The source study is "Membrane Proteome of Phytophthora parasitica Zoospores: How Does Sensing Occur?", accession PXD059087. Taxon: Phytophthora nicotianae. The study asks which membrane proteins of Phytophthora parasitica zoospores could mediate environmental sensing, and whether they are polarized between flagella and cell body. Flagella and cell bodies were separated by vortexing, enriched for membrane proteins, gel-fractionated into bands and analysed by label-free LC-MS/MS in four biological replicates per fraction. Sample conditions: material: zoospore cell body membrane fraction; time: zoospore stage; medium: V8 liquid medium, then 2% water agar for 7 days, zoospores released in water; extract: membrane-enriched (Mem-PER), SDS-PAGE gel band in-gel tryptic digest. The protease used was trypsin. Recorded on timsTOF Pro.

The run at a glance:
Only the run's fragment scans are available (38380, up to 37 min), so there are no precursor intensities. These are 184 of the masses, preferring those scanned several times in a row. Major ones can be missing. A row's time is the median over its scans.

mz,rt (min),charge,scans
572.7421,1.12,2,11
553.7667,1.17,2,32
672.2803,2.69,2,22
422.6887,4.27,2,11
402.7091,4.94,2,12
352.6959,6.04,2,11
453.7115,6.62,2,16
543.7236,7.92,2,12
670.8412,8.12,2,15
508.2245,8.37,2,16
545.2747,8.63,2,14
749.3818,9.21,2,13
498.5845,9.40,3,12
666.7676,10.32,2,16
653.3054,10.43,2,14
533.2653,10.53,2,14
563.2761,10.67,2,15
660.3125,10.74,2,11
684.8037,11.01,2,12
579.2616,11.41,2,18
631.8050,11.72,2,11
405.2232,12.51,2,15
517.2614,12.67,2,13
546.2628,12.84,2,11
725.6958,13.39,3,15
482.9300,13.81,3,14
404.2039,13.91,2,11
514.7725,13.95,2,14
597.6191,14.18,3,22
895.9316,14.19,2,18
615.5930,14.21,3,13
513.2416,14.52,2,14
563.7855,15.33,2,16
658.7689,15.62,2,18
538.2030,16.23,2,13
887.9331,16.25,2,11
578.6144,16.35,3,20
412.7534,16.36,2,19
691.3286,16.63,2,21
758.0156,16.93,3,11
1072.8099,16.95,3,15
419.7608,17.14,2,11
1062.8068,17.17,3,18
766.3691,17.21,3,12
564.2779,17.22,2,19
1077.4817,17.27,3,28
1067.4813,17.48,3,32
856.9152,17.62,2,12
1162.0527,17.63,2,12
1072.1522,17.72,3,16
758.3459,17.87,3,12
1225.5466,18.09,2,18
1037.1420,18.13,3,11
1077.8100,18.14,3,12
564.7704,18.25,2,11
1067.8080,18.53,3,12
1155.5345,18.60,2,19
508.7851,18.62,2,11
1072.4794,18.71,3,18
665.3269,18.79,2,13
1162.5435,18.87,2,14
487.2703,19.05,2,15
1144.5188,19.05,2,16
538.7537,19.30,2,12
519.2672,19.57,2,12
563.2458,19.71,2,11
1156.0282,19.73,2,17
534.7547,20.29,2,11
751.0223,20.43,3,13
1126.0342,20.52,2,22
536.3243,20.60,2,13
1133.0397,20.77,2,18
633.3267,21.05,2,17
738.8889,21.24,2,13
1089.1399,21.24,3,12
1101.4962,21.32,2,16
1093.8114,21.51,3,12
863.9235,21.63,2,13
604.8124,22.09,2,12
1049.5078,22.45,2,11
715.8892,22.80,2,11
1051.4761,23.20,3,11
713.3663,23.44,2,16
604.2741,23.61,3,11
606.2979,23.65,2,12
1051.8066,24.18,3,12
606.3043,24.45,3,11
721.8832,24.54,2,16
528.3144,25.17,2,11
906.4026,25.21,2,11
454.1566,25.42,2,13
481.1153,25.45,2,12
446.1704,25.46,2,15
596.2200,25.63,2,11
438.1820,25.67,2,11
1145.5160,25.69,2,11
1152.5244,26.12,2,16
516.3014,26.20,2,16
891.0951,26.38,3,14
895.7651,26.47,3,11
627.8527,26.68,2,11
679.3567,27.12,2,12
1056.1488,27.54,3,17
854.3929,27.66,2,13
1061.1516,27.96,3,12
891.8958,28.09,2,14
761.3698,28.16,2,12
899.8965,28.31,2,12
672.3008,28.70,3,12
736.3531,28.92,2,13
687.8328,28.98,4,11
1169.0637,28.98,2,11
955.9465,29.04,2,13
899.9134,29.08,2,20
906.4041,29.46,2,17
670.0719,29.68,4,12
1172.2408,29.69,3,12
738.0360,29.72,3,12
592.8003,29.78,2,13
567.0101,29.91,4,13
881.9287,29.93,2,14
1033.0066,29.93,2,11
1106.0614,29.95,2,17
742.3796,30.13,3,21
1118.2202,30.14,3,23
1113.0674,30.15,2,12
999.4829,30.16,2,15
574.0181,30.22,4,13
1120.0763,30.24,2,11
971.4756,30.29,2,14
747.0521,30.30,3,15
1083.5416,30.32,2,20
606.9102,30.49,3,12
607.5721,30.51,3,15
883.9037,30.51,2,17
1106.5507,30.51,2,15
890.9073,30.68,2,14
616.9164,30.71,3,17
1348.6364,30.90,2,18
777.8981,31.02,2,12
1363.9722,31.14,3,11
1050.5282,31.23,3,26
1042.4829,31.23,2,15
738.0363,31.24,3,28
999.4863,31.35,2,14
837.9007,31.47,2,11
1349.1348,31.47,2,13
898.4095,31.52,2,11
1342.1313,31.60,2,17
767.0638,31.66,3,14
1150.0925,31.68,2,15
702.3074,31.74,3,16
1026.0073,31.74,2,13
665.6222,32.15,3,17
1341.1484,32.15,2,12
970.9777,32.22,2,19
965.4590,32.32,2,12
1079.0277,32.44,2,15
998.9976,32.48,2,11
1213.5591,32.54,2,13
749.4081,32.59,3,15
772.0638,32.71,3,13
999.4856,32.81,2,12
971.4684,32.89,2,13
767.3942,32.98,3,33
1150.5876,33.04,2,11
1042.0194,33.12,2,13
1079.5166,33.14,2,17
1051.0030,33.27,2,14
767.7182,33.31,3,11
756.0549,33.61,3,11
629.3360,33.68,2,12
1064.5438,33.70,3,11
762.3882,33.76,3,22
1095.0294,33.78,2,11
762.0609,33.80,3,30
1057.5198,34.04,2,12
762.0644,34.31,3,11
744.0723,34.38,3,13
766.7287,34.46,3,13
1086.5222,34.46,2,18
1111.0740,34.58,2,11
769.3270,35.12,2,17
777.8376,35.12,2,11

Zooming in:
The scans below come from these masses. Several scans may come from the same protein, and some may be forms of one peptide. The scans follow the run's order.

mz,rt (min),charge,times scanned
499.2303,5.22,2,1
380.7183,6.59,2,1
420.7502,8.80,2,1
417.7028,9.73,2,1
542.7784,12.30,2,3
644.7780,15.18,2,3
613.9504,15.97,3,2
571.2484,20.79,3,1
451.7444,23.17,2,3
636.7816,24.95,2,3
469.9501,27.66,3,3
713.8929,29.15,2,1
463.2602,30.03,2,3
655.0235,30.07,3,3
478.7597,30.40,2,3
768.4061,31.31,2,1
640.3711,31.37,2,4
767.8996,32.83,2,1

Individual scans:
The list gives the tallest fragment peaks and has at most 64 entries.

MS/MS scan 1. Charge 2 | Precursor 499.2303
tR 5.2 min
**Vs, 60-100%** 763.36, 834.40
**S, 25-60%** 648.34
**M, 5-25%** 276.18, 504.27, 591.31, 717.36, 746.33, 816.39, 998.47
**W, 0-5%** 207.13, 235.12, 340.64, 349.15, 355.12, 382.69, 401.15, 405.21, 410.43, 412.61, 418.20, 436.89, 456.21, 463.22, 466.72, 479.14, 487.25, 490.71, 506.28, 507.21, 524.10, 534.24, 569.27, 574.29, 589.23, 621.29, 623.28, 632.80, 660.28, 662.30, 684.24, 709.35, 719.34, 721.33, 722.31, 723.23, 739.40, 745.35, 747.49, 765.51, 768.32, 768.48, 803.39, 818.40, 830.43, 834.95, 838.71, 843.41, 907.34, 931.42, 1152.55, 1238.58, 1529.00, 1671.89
Peak identities: 763.36 (y7); 834.40 (y8); 648.34 (y6); 591.31 (y5); 816.39 (y8-H2O); 504.27 (y4); 746.33 (y7-NH3); 490.71 (precursor-NH3^2); 405.21 (y3); 487.25 (y4-NH3); 574.29 (y5-NH3); 722.31 (b7); 745.35 (y7-H2O)
Ranked matches:
1) YAN(deam)GSVETR, probability 99%
Protein: ABC transporter domain-containing protein (L917_07224, W2LDZ2)

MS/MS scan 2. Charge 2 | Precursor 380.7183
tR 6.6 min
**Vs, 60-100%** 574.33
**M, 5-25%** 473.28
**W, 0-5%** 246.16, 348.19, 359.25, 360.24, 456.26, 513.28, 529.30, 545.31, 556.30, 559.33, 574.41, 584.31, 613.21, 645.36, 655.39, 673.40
Peak identities: 574.33 (y5); 473.28 (y4); 673.40 (y6); 456.26 (y4-NH3); 655.39 (y6-H2O)
Ranked matches:
1) SVTNLAR, probability 80%
Protein: ABC transporter domain-containing protein (L917_07224, W2LDZ2), if the peptide is right

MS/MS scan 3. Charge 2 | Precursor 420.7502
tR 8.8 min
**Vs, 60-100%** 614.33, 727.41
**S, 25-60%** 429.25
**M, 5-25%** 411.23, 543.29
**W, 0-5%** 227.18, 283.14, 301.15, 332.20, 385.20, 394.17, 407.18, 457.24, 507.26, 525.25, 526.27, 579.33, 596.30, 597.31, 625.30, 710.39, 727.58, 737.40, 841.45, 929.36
Peak identities: 614.33 (y7); 727.41 (y8); 429.25 (y5); 543.29 (y6); 710.39 (y8-NH3); 526.27 (y6-NH3); 597.31 (y7-NH3); 227.18 (b2); 332.20 (y4); 283.14 (internal-ANP)
Ranked matches:
1) ILANPGAGK, probability 85%
2) LLANPGAGK, probability 10%
Leucine and isoleucine cannot be told apart here.
Protein: ABC transporter domain-containing protein (L917_07224, W2LDZ2)

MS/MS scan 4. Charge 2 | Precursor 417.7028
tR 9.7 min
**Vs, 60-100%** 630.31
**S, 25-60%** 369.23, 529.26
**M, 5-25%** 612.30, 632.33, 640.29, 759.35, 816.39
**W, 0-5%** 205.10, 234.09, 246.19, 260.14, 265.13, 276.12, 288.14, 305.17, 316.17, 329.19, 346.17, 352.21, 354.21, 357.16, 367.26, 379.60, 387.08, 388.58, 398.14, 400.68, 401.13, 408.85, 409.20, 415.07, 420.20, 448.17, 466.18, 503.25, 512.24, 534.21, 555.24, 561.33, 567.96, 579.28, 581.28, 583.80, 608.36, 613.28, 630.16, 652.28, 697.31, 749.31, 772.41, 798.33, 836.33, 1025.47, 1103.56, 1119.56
Peak identities: 630.31 (y5); 369.23 (y3); 529.26 (y4); 612.30 (y5-H2O); 613.28 (y5-NH3); 288.14 (b3-H2O); 448.17 (b4-H2O); 466.18 (b4); 205.10 (b2); 265.13 (y4^2)
Ranked matches:
1) GFTC(cam)PPR, probability 90%
Protein: ABC transporter domain-containing protein (L917_07224, W2LDZ2)

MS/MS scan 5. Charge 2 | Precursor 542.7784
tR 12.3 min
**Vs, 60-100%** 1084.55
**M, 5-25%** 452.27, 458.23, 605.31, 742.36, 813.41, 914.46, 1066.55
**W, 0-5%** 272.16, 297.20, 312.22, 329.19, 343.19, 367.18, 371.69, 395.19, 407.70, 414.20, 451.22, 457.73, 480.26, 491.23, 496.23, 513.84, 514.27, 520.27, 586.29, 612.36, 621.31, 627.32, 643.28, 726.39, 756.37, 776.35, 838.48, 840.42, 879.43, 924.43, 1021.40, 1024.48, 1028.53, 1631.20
Peak identities: 1084.55 (precursor); 605.31 (y5); 742.36 (y6); 813.41 (y7); 914.46 (y8); 458.23 (y4); 329.19 (y3); 756.37 (b7); 371.69 (y6^2); 457.73 (y8^2); 480.26 (b5); 627.32 (b6); 343.19 (b4); 514.27 (y9^2); 272.16 (b3)
Ranked matches:
1) GITAHFEPGR, probability 99%
Protein: ABC transporter domain-containing protein (L917_07224, W2LDZ2)

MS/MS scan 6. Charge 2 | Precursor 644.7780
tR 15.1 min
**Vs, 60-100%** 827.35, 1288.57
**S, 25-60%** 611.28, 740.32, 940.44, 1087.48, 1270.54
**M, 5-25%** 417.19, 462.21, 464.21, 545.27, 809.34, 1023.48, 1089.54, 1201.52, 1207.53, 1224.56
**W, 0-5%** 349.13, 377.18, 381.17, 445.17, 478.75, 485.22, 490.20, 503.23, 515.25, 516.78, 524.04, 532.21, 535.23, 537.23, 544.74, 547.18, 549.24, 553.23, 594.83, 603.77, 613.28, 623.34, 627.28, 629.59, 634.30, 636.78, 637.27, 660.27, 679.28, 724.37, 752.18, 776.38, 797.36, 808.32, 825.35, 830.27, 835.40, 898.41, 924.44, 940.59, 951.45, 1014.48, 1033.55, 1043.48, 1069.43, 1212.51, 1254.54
Peak identities: 827.35 (y7); 940.44 (y8); 740.32 (y6); 1087.48 (y9); 611.28 (y5); 464.21 (y4); 1023.48 (y9-CH4SO); 1201.52 (y10); 809.34 (y7-H2O); 462.21 (b4); 377.18 (y3); 660.27 (b6-H2O); 549.24 (b5); 825.35 (b7); 535.23 (y9-H2O^2); 445.17 (b4-NH3); 532.21 (b5-NH3); 808.32 (b7-NH3)
Ranked matches:
1) SNM(ox)LSEFSSDR, probability 99%
Protein: ABC transporter domain-containing protein (L917_07224, W2LDZ2)

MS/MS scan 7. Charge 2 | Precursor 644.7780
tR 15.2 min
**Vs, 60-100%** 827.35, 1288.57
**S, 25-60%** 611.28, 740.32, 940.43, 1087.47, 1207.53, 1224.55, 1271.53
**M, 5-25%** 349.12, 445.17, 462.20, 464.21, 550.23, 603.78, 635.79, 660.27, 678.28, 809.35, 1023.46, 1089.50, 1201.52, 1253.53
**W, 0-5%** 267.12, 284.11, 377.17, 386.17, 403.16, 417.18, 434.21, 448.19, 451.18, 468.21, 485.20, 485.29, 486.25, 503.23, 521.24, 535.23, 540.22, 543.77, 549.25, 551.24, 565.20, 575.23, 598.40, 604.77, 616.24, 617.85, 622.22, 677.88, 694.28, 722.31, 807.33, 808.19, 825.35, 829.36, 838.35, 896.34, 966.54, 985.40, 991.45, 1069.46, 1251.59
The same precursor as scan 6 and at about the same time. Recurring here: scan 6's b7, y4, y5, y6, y7, y8, y9 and y10.
Peak identities: 827.35 (y7); 1087.47 (y9); 940.43 (y8); 740.32 (y6); 611.28 (y5); 464.21 (y4); 349.12 (b3); 1201.52 (y10); 809.35 (y7-H2O); 660.27 (b6-H2O); 462.20 (b4); 678.28 (b6); 434.21 (a4); 722.31 (y6-H2O); 825.35 (b7); 535.23 (y9-H2O^2); 807.33 (b7-H2O); 1069.46 (y9-H2O); 451.18 (internal-SEFS)
Ranked matches:
1) SNM(ox)LSEFSSDR, probability 99%
Protein: ABC transporter domain-containing protein (L917_07224, W2LDZ2)

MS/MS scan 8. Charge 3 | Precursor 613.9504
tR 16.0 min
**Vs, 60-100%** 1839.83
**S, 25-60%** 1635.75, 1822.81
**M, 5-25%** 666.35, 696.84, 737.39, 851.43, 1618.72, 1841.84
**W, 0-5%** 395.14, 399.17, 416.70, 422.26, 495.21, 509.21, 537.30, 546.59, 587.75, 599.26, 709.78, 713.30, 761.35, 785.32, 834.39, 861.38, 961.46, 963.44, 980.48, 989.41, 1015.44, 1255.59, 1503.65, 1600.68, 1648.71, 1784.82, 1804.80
Peak identities: 1839.83 (precursor); 1635.75 (y13); 737.39 (y6); 1618.72 (y13-NH3); 851.43 (y7); 666.35 (y5); 696.84 (y11^2); 989.41 (b8); 761.35 (y12^2); 713.30 (b6); 537.30 (y4); 834.39 (y7-NH3); 1255.59 (y10); 495.21 (b8^2); 587.75 (b10^2); 980.48 (y8); 963.44 (y8-NH3); 509.21 (internal-NEHQ); 709.78 (b12^2)
Ranked matches:
1) GFNEHQFENAEDFKK, probability 99%
Protein: ABC transporter domain-containing protein (L917_07224, W2LDZ2)

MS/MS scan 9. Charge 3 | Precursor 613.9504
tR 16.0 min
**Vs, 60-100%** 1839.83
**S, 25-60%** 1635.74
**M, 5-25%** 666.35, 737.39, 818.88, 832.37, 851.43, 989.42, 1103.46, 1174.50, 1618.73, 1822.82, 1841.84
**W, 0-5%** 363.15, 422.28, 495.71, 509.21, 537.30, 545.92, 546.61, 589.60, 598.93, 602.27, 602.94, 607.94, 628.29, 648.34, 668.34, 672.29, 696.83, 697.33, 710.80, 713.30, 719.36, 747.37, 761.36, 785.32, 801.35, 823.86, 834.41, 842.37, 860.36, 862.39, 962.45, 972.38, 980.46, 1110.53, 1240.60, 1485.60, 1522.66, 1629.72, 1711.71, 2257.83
The same precursor as scan 8 and at about the same time. The peaks in common include scan 8's y4, y5, y6, y7, y8, y11^2, y12^2 and y13.
Peak identities: 1839.83 (precursor); 1635.74 (y13); 851.43 (y7); 737.39 (y6); 1618.73 (y13-NH3); 666.35 (y5); 1103.46 (b9); 989.42 (b8); 1174.50 (b10); 832.37 (a7); 761.36 (y12^2); 860.36 (b7); 980.46 (y8); 713.30 (b6); 537.30 (y4); 962.45 (y8-H2O); 545.92 (y13^3); 696.83 (y11^2); 648.34 (y5-H2O); 422.28 (y3); 842.37 (b7-H2O); 972.38 (b8-NH3); 509.21 (internal-NEHQ); 834.41 (y7-NH3)
Ranked matches:
1) GFNEHQFENAEDFKK, probability 99%
Protein: ABC transporter domain-containing protein (L917_07224, W2LDZ2)

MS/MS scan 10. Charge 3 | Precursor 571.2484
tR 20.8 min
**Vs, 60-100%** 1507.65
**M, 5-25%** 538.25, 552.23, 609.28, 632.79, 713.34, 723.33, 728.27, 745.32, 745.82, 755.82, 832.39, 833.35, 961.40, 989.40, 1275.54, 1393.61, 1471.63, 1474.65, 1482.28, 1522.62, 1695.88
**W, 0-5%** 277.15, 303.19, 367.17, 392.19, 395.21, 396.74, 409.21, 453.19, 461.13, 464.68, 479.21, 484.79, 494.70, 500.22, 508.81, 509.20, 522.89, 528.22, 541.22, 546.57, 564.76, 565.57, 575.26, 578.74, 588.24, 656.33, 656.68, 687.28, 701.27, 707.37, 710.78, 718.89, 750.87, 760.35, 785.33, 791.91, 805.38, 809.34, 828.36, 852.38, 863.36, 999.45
Compared with scan 8, the neutral mass is about 128.11 Da lighter. Shared peaks include scan 8's b8. Moved by the same mass, divided by the ion's charge: that scan's y5 to 538.25 (y4 here), y6 to 609.28 (y5 here), y7 to 723.33 (y6 here), y8 to 852.38 (y7 here), y11^2 to 632.79 (y10^2 here).
Peak identities: 1507.65 (y12); 723.33 (y6); 745.82 (y12-NH3^2); 609.28 (y5); 538.25 (y4); 632.79 (y10^2); 745.32 (y12-H2O^2); 1393.61 (y11); 989.40 (b8); 552.23 (b9^2); 528.22 (internal-FNEH); 852.38 (y7); 701.27 (b12-NH3^2); 565.57 (precursor-NH3^3); 578.74 (b10-H2O^2); 392.19 (y3-NH3); 500.22 (y8^2); 277.15 (y2-NH3); 409.21 (y3); 999.45 (y8)
Ranked matches:
1) GFNEHQFENAEDFK, probability 99%
Protein: ABC transporter domain-containing protein (L917_07224, W2LDZ2)

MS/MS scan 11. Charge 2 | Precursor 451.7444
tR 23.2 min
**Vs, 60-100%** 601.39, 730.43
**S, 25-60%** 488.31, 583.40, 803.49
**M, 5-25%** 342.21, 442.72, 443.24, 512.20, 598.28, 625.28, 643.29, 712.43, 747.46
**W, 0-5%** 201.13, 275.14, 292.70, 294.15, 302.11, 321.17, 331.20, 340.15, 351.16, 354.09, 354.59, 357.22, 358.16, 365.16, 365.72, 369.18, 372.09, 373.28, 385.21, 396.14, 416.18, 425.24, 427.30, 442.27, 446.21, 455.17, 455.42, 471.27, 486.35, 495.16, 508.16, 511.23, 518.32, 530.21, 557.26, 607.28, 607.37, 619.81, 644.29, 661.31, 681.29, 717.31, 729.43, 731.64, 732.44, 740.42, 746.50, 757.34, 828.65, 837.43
Peak identities: 730.43 (y6); 601.39 (y5); 488.31 (y4); 712.43 (y6-H2O); 643.29 (b6); 512.20 (b5-H2O); 625.28 (b6-H2O); 358.16 (internal-DEI); 373.28 (y3); 530.21 (b5); 340.15 (internal-DEI-H2O); 365.72 (y6^2)
Ranked matches:
1) GDEIDLIK, probability 80%
Protein: ABC transporter domain-containing protein (L917_07224, W2LDZ2), if the peptide is right

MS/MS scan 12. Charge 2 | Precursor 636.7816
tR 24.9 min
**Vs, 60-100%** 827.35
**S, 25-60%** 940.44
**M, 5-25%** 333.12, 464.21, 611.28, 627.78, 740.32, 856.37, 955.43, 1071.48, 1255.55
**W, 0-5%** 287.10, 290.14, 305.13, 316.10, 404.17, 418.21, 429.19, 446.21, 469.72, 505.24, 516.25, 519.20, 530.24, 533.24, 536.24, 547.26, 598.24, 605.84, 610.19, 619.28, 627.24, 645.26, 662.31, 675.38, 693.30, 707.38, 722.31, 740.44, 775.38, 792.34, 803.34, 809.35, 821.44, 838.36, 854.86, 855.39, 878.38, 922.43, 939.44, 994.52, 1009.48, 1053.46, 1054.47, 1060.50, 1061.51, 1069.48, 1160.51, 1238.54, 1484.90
Compared with scan 6, the neutral mass is about 15.99 Da lighter. Recurring here: that scan's y4, y5, y6, y7 and y8. Shifted by that mass: scan 6's b4 to 446.21, b5 to 533.24, b7 to 809.35, y9 to 1071.48.
Peak identities: 827.35 (y7); 940.44 (y8); 740.32 (y6); 1071.48 (y9); 611.28 (y5); 333.12 (b3); 464.21 (y4); 627.78 (precursor-H2O^2); 809.35 (b7); 446.21 (b4); 316.10 (b3-NH3); 418.21 (a4); 1054.47 (y9-H2O+i); 533.24 (b5); 1053.46 (y9-H2O); 922.43 (y8-H2O); 536.24 (y9^2); 645.26 (b6-NH3); 878.38 (b8-H2O); 305.13 (a3); 722.31 (y6-H2O)
Ranked matches:
1) SNMLSEFSSDR, probability 99%
Protein: ABC transporter domain-containing protein (L917_07224, W2LDZ2)

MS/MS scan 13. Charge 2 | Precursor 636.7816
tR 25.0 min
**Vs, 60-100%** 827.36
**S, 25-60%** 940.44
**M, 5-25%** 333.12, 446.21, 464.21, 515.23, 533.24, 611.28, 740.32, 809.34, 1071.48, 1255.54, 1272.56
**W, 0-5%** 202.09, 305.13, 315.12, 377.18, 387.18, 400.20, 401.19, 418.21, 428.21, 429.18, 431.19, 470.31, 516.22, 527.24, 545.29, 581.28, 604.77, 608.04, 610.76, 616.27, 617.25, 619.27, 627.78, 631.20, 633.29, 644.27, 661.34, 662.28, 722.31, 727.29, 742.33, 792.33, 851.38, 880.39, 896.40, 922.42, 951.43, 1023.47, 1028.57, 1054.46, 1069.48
Same precursor as scan 12 and at about the same time. Shared peaks include scan 12's b5, b7, y4, y5, y6, y7, y8 and y9.
Peak identities: 827.36 (y7); 940.44 (y8); 740.32 (y6); 1071.48 (y9); 611.28 (y5); 464.21 (y4); 333.12 (b3); 1272.56 (precursor); 809.34 (b7); 533.24 (b5); 446.21 (b4); 515.23 (b5-H2O); 922.42 (y8-H2O); 627.78 (precursor-H2O^2); 429.18 (b4-NH3); 1054.46 (y9-NH3); 377.18 (y3); 722.31 (y6-H2O); 644.27 (b6-H2O); 516.22 (b5-NH3); 896.40 (b8); 527.24 (y9-H2O^2); 792.33 (b7-NH3); 662.28 (b6); 418.21 (a4); 315.12 (b3-H2O); 305.13 (a3)
Ranked matches:
1) SNMLSEFSSDR, probability 99%
Protein: ABC transporter domain-containing protein (L917_07224, W2LDZ2)

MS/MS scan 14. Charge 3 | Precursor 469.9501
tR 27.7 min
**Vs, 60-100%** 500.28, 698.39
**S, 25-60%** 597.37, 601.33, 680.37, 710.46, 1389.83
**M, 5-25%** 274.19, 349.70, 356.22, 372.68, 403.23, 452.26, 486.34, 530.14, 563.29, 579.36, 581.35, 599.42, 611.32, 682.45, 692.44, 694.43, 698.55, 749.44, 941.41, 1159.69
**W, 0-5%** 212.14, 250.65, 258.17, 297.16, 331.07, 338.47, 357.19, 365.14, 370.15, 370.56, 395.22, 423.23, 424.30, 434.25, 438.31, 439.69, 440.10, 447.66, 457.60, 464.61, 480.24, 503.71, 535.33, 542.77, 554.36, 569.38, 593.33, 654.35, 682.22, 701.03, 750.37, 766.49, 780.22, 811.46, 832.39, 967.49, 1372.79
Peak identities: 698.39 (y6); 500.28 (y4); 597.37 (b5); 710.46 (b6); 680.37 (y6-H2O); 601.33 (y5); 349.70 (y6^2); 403.23 (y3); 579.36 (b5-H2O); 692.44 (b6-H2O); 274.19 (y2); 569.38 (a5); 811.46 (y7)
Ranked matches:
1) KINLQLPTPEVR, probability 99%
Protein: ABC transporter domain-containing protein (L917_07224, W2LDZ2)

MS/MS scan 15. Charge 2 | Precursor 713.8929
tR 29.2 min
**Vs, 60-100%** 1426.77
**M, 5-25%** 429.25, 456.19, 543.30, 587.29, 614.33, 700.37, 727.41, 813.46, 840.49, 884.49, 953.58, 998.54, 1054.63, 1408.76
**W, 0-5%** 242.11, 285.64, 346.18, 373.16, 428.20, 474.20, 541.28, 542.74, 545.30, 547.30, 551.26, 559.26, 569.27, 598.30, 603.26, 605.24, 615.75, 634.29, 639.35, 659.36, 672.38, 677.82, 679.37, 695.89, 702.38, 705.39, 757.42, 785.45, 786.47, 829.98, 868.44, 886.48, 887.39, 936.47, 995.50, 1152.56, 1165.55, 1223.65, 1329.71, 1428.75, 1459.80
Against scan 3, this peptide measures about 586.29 Da heavier. The peaks in common include scan 3's y5, y6, y7 and y8. Shifted by that mass: scan 3's b2 to 813.46 (b8 here).
Peak identities: 727.41 (y8); 614.33 (y7); 953.58 (y10); 840.49 (y9); 700.37 (b7); 456.19 (b5-H2O); 587.29 (b6); 429.25 (y5); 813.46 (b8); 884.49 (b9); 543.30 (y6); 998.54 (b10); 1054.63 (y11); 373.16 (b4); 569.27 (b6-H2O); 1329.71 (y14); 1223.65 (b13); 474.20 (b5); 705.39 (precursor-NH3^2); 346.18 (internal-MTL); 242.11 (b3); 672.38 (a7)
Ranked matches:
1) PGSMTLILANPGAGK, probability 85%
2) PGSMTLLLANPGAGK, probability 10%
Leucine and isoleucine cannot be told apart here.
Protein: ABC transporter domain-containing protein (L917_07224, W2LDZ2)

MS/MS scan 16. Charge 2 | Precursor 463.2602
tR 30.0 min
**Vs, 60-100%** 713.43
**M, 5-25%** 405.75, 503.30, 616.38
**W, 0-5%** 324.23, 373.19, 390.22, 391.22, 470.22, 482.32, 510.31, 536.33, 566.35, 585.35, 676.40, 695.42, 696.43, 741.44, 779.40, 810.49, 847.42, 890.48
Peak identities: 713.43 (y6); 616.38 (y5); 503.30 (y4); 405.75 (y7^2); 390.22 (y3); 510.31 (internal-PLLW); 324.23 (internal-PLL); 779.40 (b7); 810.49 (y7); 373.19 (y3-NH3)
Ranked matches:
1) DPPLLWGK, probability 99%
Protein: ABC transporter domain-containing protein (L917_07224, W2LDZ2)

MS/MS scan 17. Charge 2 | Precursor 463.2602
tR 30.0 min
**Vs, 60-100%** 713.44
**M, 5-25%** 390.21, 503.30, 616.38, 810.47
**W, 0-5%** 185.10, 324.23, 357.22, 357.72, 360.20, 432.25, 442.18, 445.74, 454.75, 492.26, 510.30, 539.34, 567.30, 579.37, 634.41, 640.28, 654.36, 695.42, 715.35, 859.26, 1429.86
Same precursor as scan 16 and at about the same time. Recurring here: scan 16's y3, y4, y5 and y6.
Peak identities: 713.44 (y6); 503.30 (y4); 616.38 (y5); 390.21 (y3); 510.30 (internal-PLLW); 357.22 (y6^2); 454.75 (precursor-NH3^2); 185.10 (a2)
Ranked matches:
1) DPPLLWGK, probability 99%
Protein: ABC transporter domain-containing protein (L917_07224, W2LDZ2)

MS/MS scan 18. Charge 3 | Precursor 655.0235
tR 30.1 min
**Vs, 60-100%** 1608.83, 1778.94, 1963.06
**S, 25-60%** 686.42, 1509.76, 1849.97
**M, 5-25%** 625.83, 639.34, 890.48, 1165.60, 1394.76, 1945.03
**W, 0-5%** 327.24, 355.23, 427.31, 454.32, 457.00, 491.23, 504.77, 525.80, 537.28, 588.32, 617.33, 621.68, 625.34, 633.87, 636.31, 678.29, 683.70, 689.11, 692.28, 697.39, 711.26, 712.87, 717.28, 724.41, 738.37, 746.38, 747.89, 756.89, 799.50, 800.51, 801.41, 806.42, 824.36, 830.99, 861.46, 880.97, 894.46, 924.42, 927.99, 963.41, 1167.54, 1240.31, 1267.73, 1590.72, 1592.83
Peak identities: 1963.06 (precursor); 1608.83 (y14); 1778.94 (y16); 1509.76 (y13); 686.42 (y6); 1849.97 (y17); 1394.76 (y12); 639.34 (b12^2); 617.33 (y17^3); 861.46 (y15^2); 327.24 (a4); 625.34 (y11-NH3^2); 355.23 (b4); 799.50 (y7); 697.39 (b7); 880.97 (y16-H2O^2); 525.80 (y9^2); 738.37 (b14^2); 746.38 (y13-H2O^2)
Ranked matches:
1) LAGLVDQTDNHIPTLTVR, probability 99%
Protein: ABC transporter domain-containing protein (L917_07224, W2LDZ2)

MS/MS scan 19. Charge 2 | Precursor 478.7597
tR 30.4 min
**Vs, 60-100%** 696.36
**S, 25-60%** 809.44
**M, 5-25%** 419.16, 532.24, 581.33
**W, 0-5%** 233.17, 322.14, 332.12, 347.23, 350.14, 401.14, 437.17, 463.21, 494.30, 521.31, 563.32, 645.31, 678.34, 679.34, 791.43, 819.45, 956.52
Peak identities: 696.36 (y6); 809.44 (y7); 581.33 (y5); 332.12 (internal-DSF-H2O); 347.23 (y3); 791.43 (y7-H2O); 494.30 (y4); 437.17 (internal-DSFS); 678.34 (y6-H2O); 350.14 (internal-DSF); 233.17 (a2); 563.32 (y5-H2O); 322.14 (internal-SFS)
Ranked matches:
1) FLDSFSIK, probability 99%
Protein: ABC transporter domain-containing protein (L917_07224, W2LDZ2)

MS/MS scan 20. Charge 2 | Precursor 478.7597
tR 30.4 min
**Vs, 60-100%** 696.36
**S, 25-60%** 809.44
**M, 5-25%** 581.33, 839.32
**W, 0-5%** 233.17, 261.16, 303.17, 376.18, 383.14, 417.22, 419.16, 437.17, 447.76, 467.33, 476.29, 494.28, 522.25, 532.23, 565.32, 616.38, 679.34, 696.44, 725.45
Same precursor as scan 19 and at about the same time. The peaks in common include scan 19's y5, y6 and y7.
Peak identities: 696.36 (y6); 809.44 (y7); 581.33 (y5); 233.17 (a2); 679.34 (y6-NH3); 261.16 (b2); 476.29 (y4-H2O)
Ranked matches:
1) FLDSFSIK, probability 90%
Protein: ABC transporter domain-containing protein (L917_07224, W2LDZ2)

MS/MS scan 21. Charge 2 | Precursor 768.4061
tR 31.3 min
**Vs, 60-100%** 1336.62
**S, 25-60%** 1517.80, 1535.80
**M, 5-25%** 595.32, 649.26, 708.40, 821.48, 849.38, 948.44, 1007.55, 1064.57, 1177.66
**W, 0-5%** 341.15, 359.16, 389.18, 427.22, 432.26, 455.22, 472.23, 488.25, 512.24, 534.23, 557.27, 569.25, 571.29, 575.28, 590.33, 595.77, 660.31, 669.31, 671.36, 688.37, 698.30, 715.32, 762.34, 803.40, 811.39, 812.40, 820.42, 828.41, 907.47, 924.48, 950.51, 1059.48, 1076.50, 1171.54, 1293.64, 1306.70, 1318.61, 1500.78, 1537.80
Peak identities: 1535.80 (precursor); 1064.57 (y10); 708.40 (y6); 821.48 (y7); 1177.66 (y11); 595.32 (y5); 1007.55 (y9); 1306.70 (y12); 698.30 (b7-NH3); 472.23 (b4); 455.22 (b4-NH3); 359.16 (b3); 432.26 (y4); 512.24 (b5-NH3); 924.48 (b9-NH3); 341.15 (b3-H2O); 811.39 (b8-NH3); 715.32 (b7); 828.41 (b8)
Ranked matches:
1) QTEIGGEILYSGLR, probability 99%
Protein: ABC transporter domain-containing protein (L917_07224, W2LDZ2)

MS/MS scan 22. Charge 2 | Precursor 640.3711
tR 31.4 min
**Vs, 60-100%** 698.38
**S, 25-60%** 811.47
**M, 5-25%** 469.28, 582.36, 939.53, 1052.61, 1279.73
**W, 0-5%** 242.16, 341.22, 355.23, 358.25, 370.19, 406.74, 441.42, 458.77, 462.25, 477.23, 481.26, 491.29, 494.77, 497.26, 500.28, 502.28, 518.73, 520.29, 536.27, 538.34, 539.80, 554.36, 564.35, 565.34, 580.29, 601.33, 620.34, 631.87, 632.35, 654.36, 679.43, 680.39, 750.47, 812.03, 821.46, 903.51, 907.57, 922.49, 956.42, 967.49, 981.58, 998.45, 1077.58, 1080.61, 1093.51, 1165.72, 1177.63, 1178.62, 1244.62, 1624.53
Against scan 14, the neutral mass is about 128.10 Da lighter. Shared peaks include that scan's y4, y5, y6 and y7. Moved by the same mass: that scan's b5 to 469.28 (b4 here), b6 to 582.36 (b5 here).
Peak identities: 698.38 (y6); 811.47 (y7); 939.53 (y8); 1052.61 (y9); 469.28 (b4); 582.36 (b5); 500.28 (y4); 922.49 (y8-NH3); 564.35 (b5-H2O); 355.23 (internal-LQL); 601.33 (y5); 554.36 (a5)
Ranked matches:
1) INLQLPTPEVR, probability 99%
Protein: ABC transporter domain-containing protein (L917_07224, W2LDZ2)

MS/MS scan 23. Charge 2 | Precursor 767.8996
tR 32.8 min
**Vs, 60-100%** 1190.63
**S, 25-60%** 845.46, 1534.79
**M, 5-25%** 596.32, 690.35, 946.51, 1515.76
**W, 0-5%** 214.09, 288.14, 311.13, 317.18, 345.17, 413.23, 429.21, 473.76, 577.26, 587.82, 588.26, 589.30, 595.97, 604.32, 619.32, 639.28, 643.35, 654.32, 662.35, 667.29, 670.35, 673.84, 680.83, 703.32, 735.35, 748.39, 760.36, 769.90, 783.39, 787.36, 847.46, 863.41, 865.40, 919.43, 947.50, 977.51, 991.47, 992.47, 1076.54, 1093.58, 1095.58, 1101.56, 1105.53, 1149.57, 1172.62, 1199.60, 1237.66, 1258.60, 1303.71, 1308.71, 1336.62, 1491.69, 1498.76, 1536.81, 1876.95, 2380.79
Peak identities: 1190.63 (y10); 1534.79 (precursor); 845.46 (y7); 946.51 (y8); 690.35 (b7); 317.18 (a4); 1303.71 (y11); 1172.62 (y10-H2O); 345.17 (b4); 589.30 (b6); 748.39 (y6); 1093.58 (y9); 473.76 (y8^2); 643.35 (y11-H2O^2); 1101.56 (b11); 1076.54 (y9-NH3); 1258.60 (b12-NH3)
Ranked matches:
1) SSGLPFTPSNLC(pam)IK, probability 70%
Protein: ABC transporter domain-containing protein (L917_07224, W2LDZ2), if the peptide is right

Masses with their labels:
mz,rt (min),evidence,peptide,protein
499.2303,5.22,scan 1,YAN(deam)GSVETR,ABC transporter domain-containing protein (W2LDZ2)
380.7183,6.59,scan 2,SVTNLAR (uncertain),"ABC transporter domain-containing protein (W2LDZ2), if the peptide is right"
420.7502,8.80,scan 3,ILANPGAGK,ABC transporter domain-containing protein (W2LDZ2)
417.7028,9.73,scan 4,GFTC(cam)PPR,ABC transporter domain-containing protein (W2LDZ2)
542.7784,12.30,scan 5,GITAHFEPGR,ABC transporter domain-containing protein (W2LDZ2)
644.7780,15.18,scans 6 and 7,SNM(ox)LSEFSSDR,ABC transporter domain-containing protein (W2LDZ2)
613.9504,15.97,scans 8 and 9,GFNEHQFENAEDFKK,ABC transporter domain-containing protein (W2LDZ2)
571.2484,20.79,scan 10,GFNEHQFENAEDFK,ABC transporter domain-containing protein (W2LDZ2)
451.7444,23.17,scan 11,GDEIDLIK (uncertain),"ABC transporter domain-containing protein (W2LDZ2), if the peptide is right"
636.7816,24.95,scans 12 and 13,SNMLSEFSSDR,ABC transporter domain-containing protein (W2LDZ2)
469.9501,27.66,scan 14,KINLQLPTPEVR,ABC transporter domain-containing protein (W2LDZ2)
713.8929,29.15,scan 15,PGSMTLILANPGAGK,ABC transporter domain-containing protein (W2LDZ2)
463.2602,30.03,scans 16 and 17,DPPLLWGK,ABC transporter domain-containing protein (W2LDZ2)
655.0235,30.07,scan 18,LAGLVDQTDNHIPTLTVR,ABC transporter domain-containing protein (W2LDZ2)
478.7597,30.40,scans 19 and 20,FLDSFSIK,ABC transporter domain-containing protein (W2LDZ2)
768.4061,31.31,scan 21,QTEIGGEILYSGLR,ABC transporter domain-containing protein (W2LDZ2)
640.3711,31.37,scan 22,INLQLPTPEVR,ABC transporter domain-containing protein (W2LDZ2)
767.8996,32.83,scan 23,SSGLPFTPSNLC(pam)IK (uncertain),"ABC transporter domain-containing protein (W2LDZ2), if the peptide is right"

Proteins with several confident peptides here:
- Scans 1, 3, 4, 5, 6, 7, 8, 9, 10, 12, 13, 14, 15, 16, 17, 18, 19, 20, 21 and 22: 14 peptides of ABC transporter domain-containing protein (L917_07224, W2LDZ2). These scans cover residues 77-88, 139-153, 169-182, 191-208, 358-364, 382-390, 419-433, 471-478, 654-664, 673-680 and 782-791 of its 1131 residues. Scans 2, 11 and 23 may belong here too.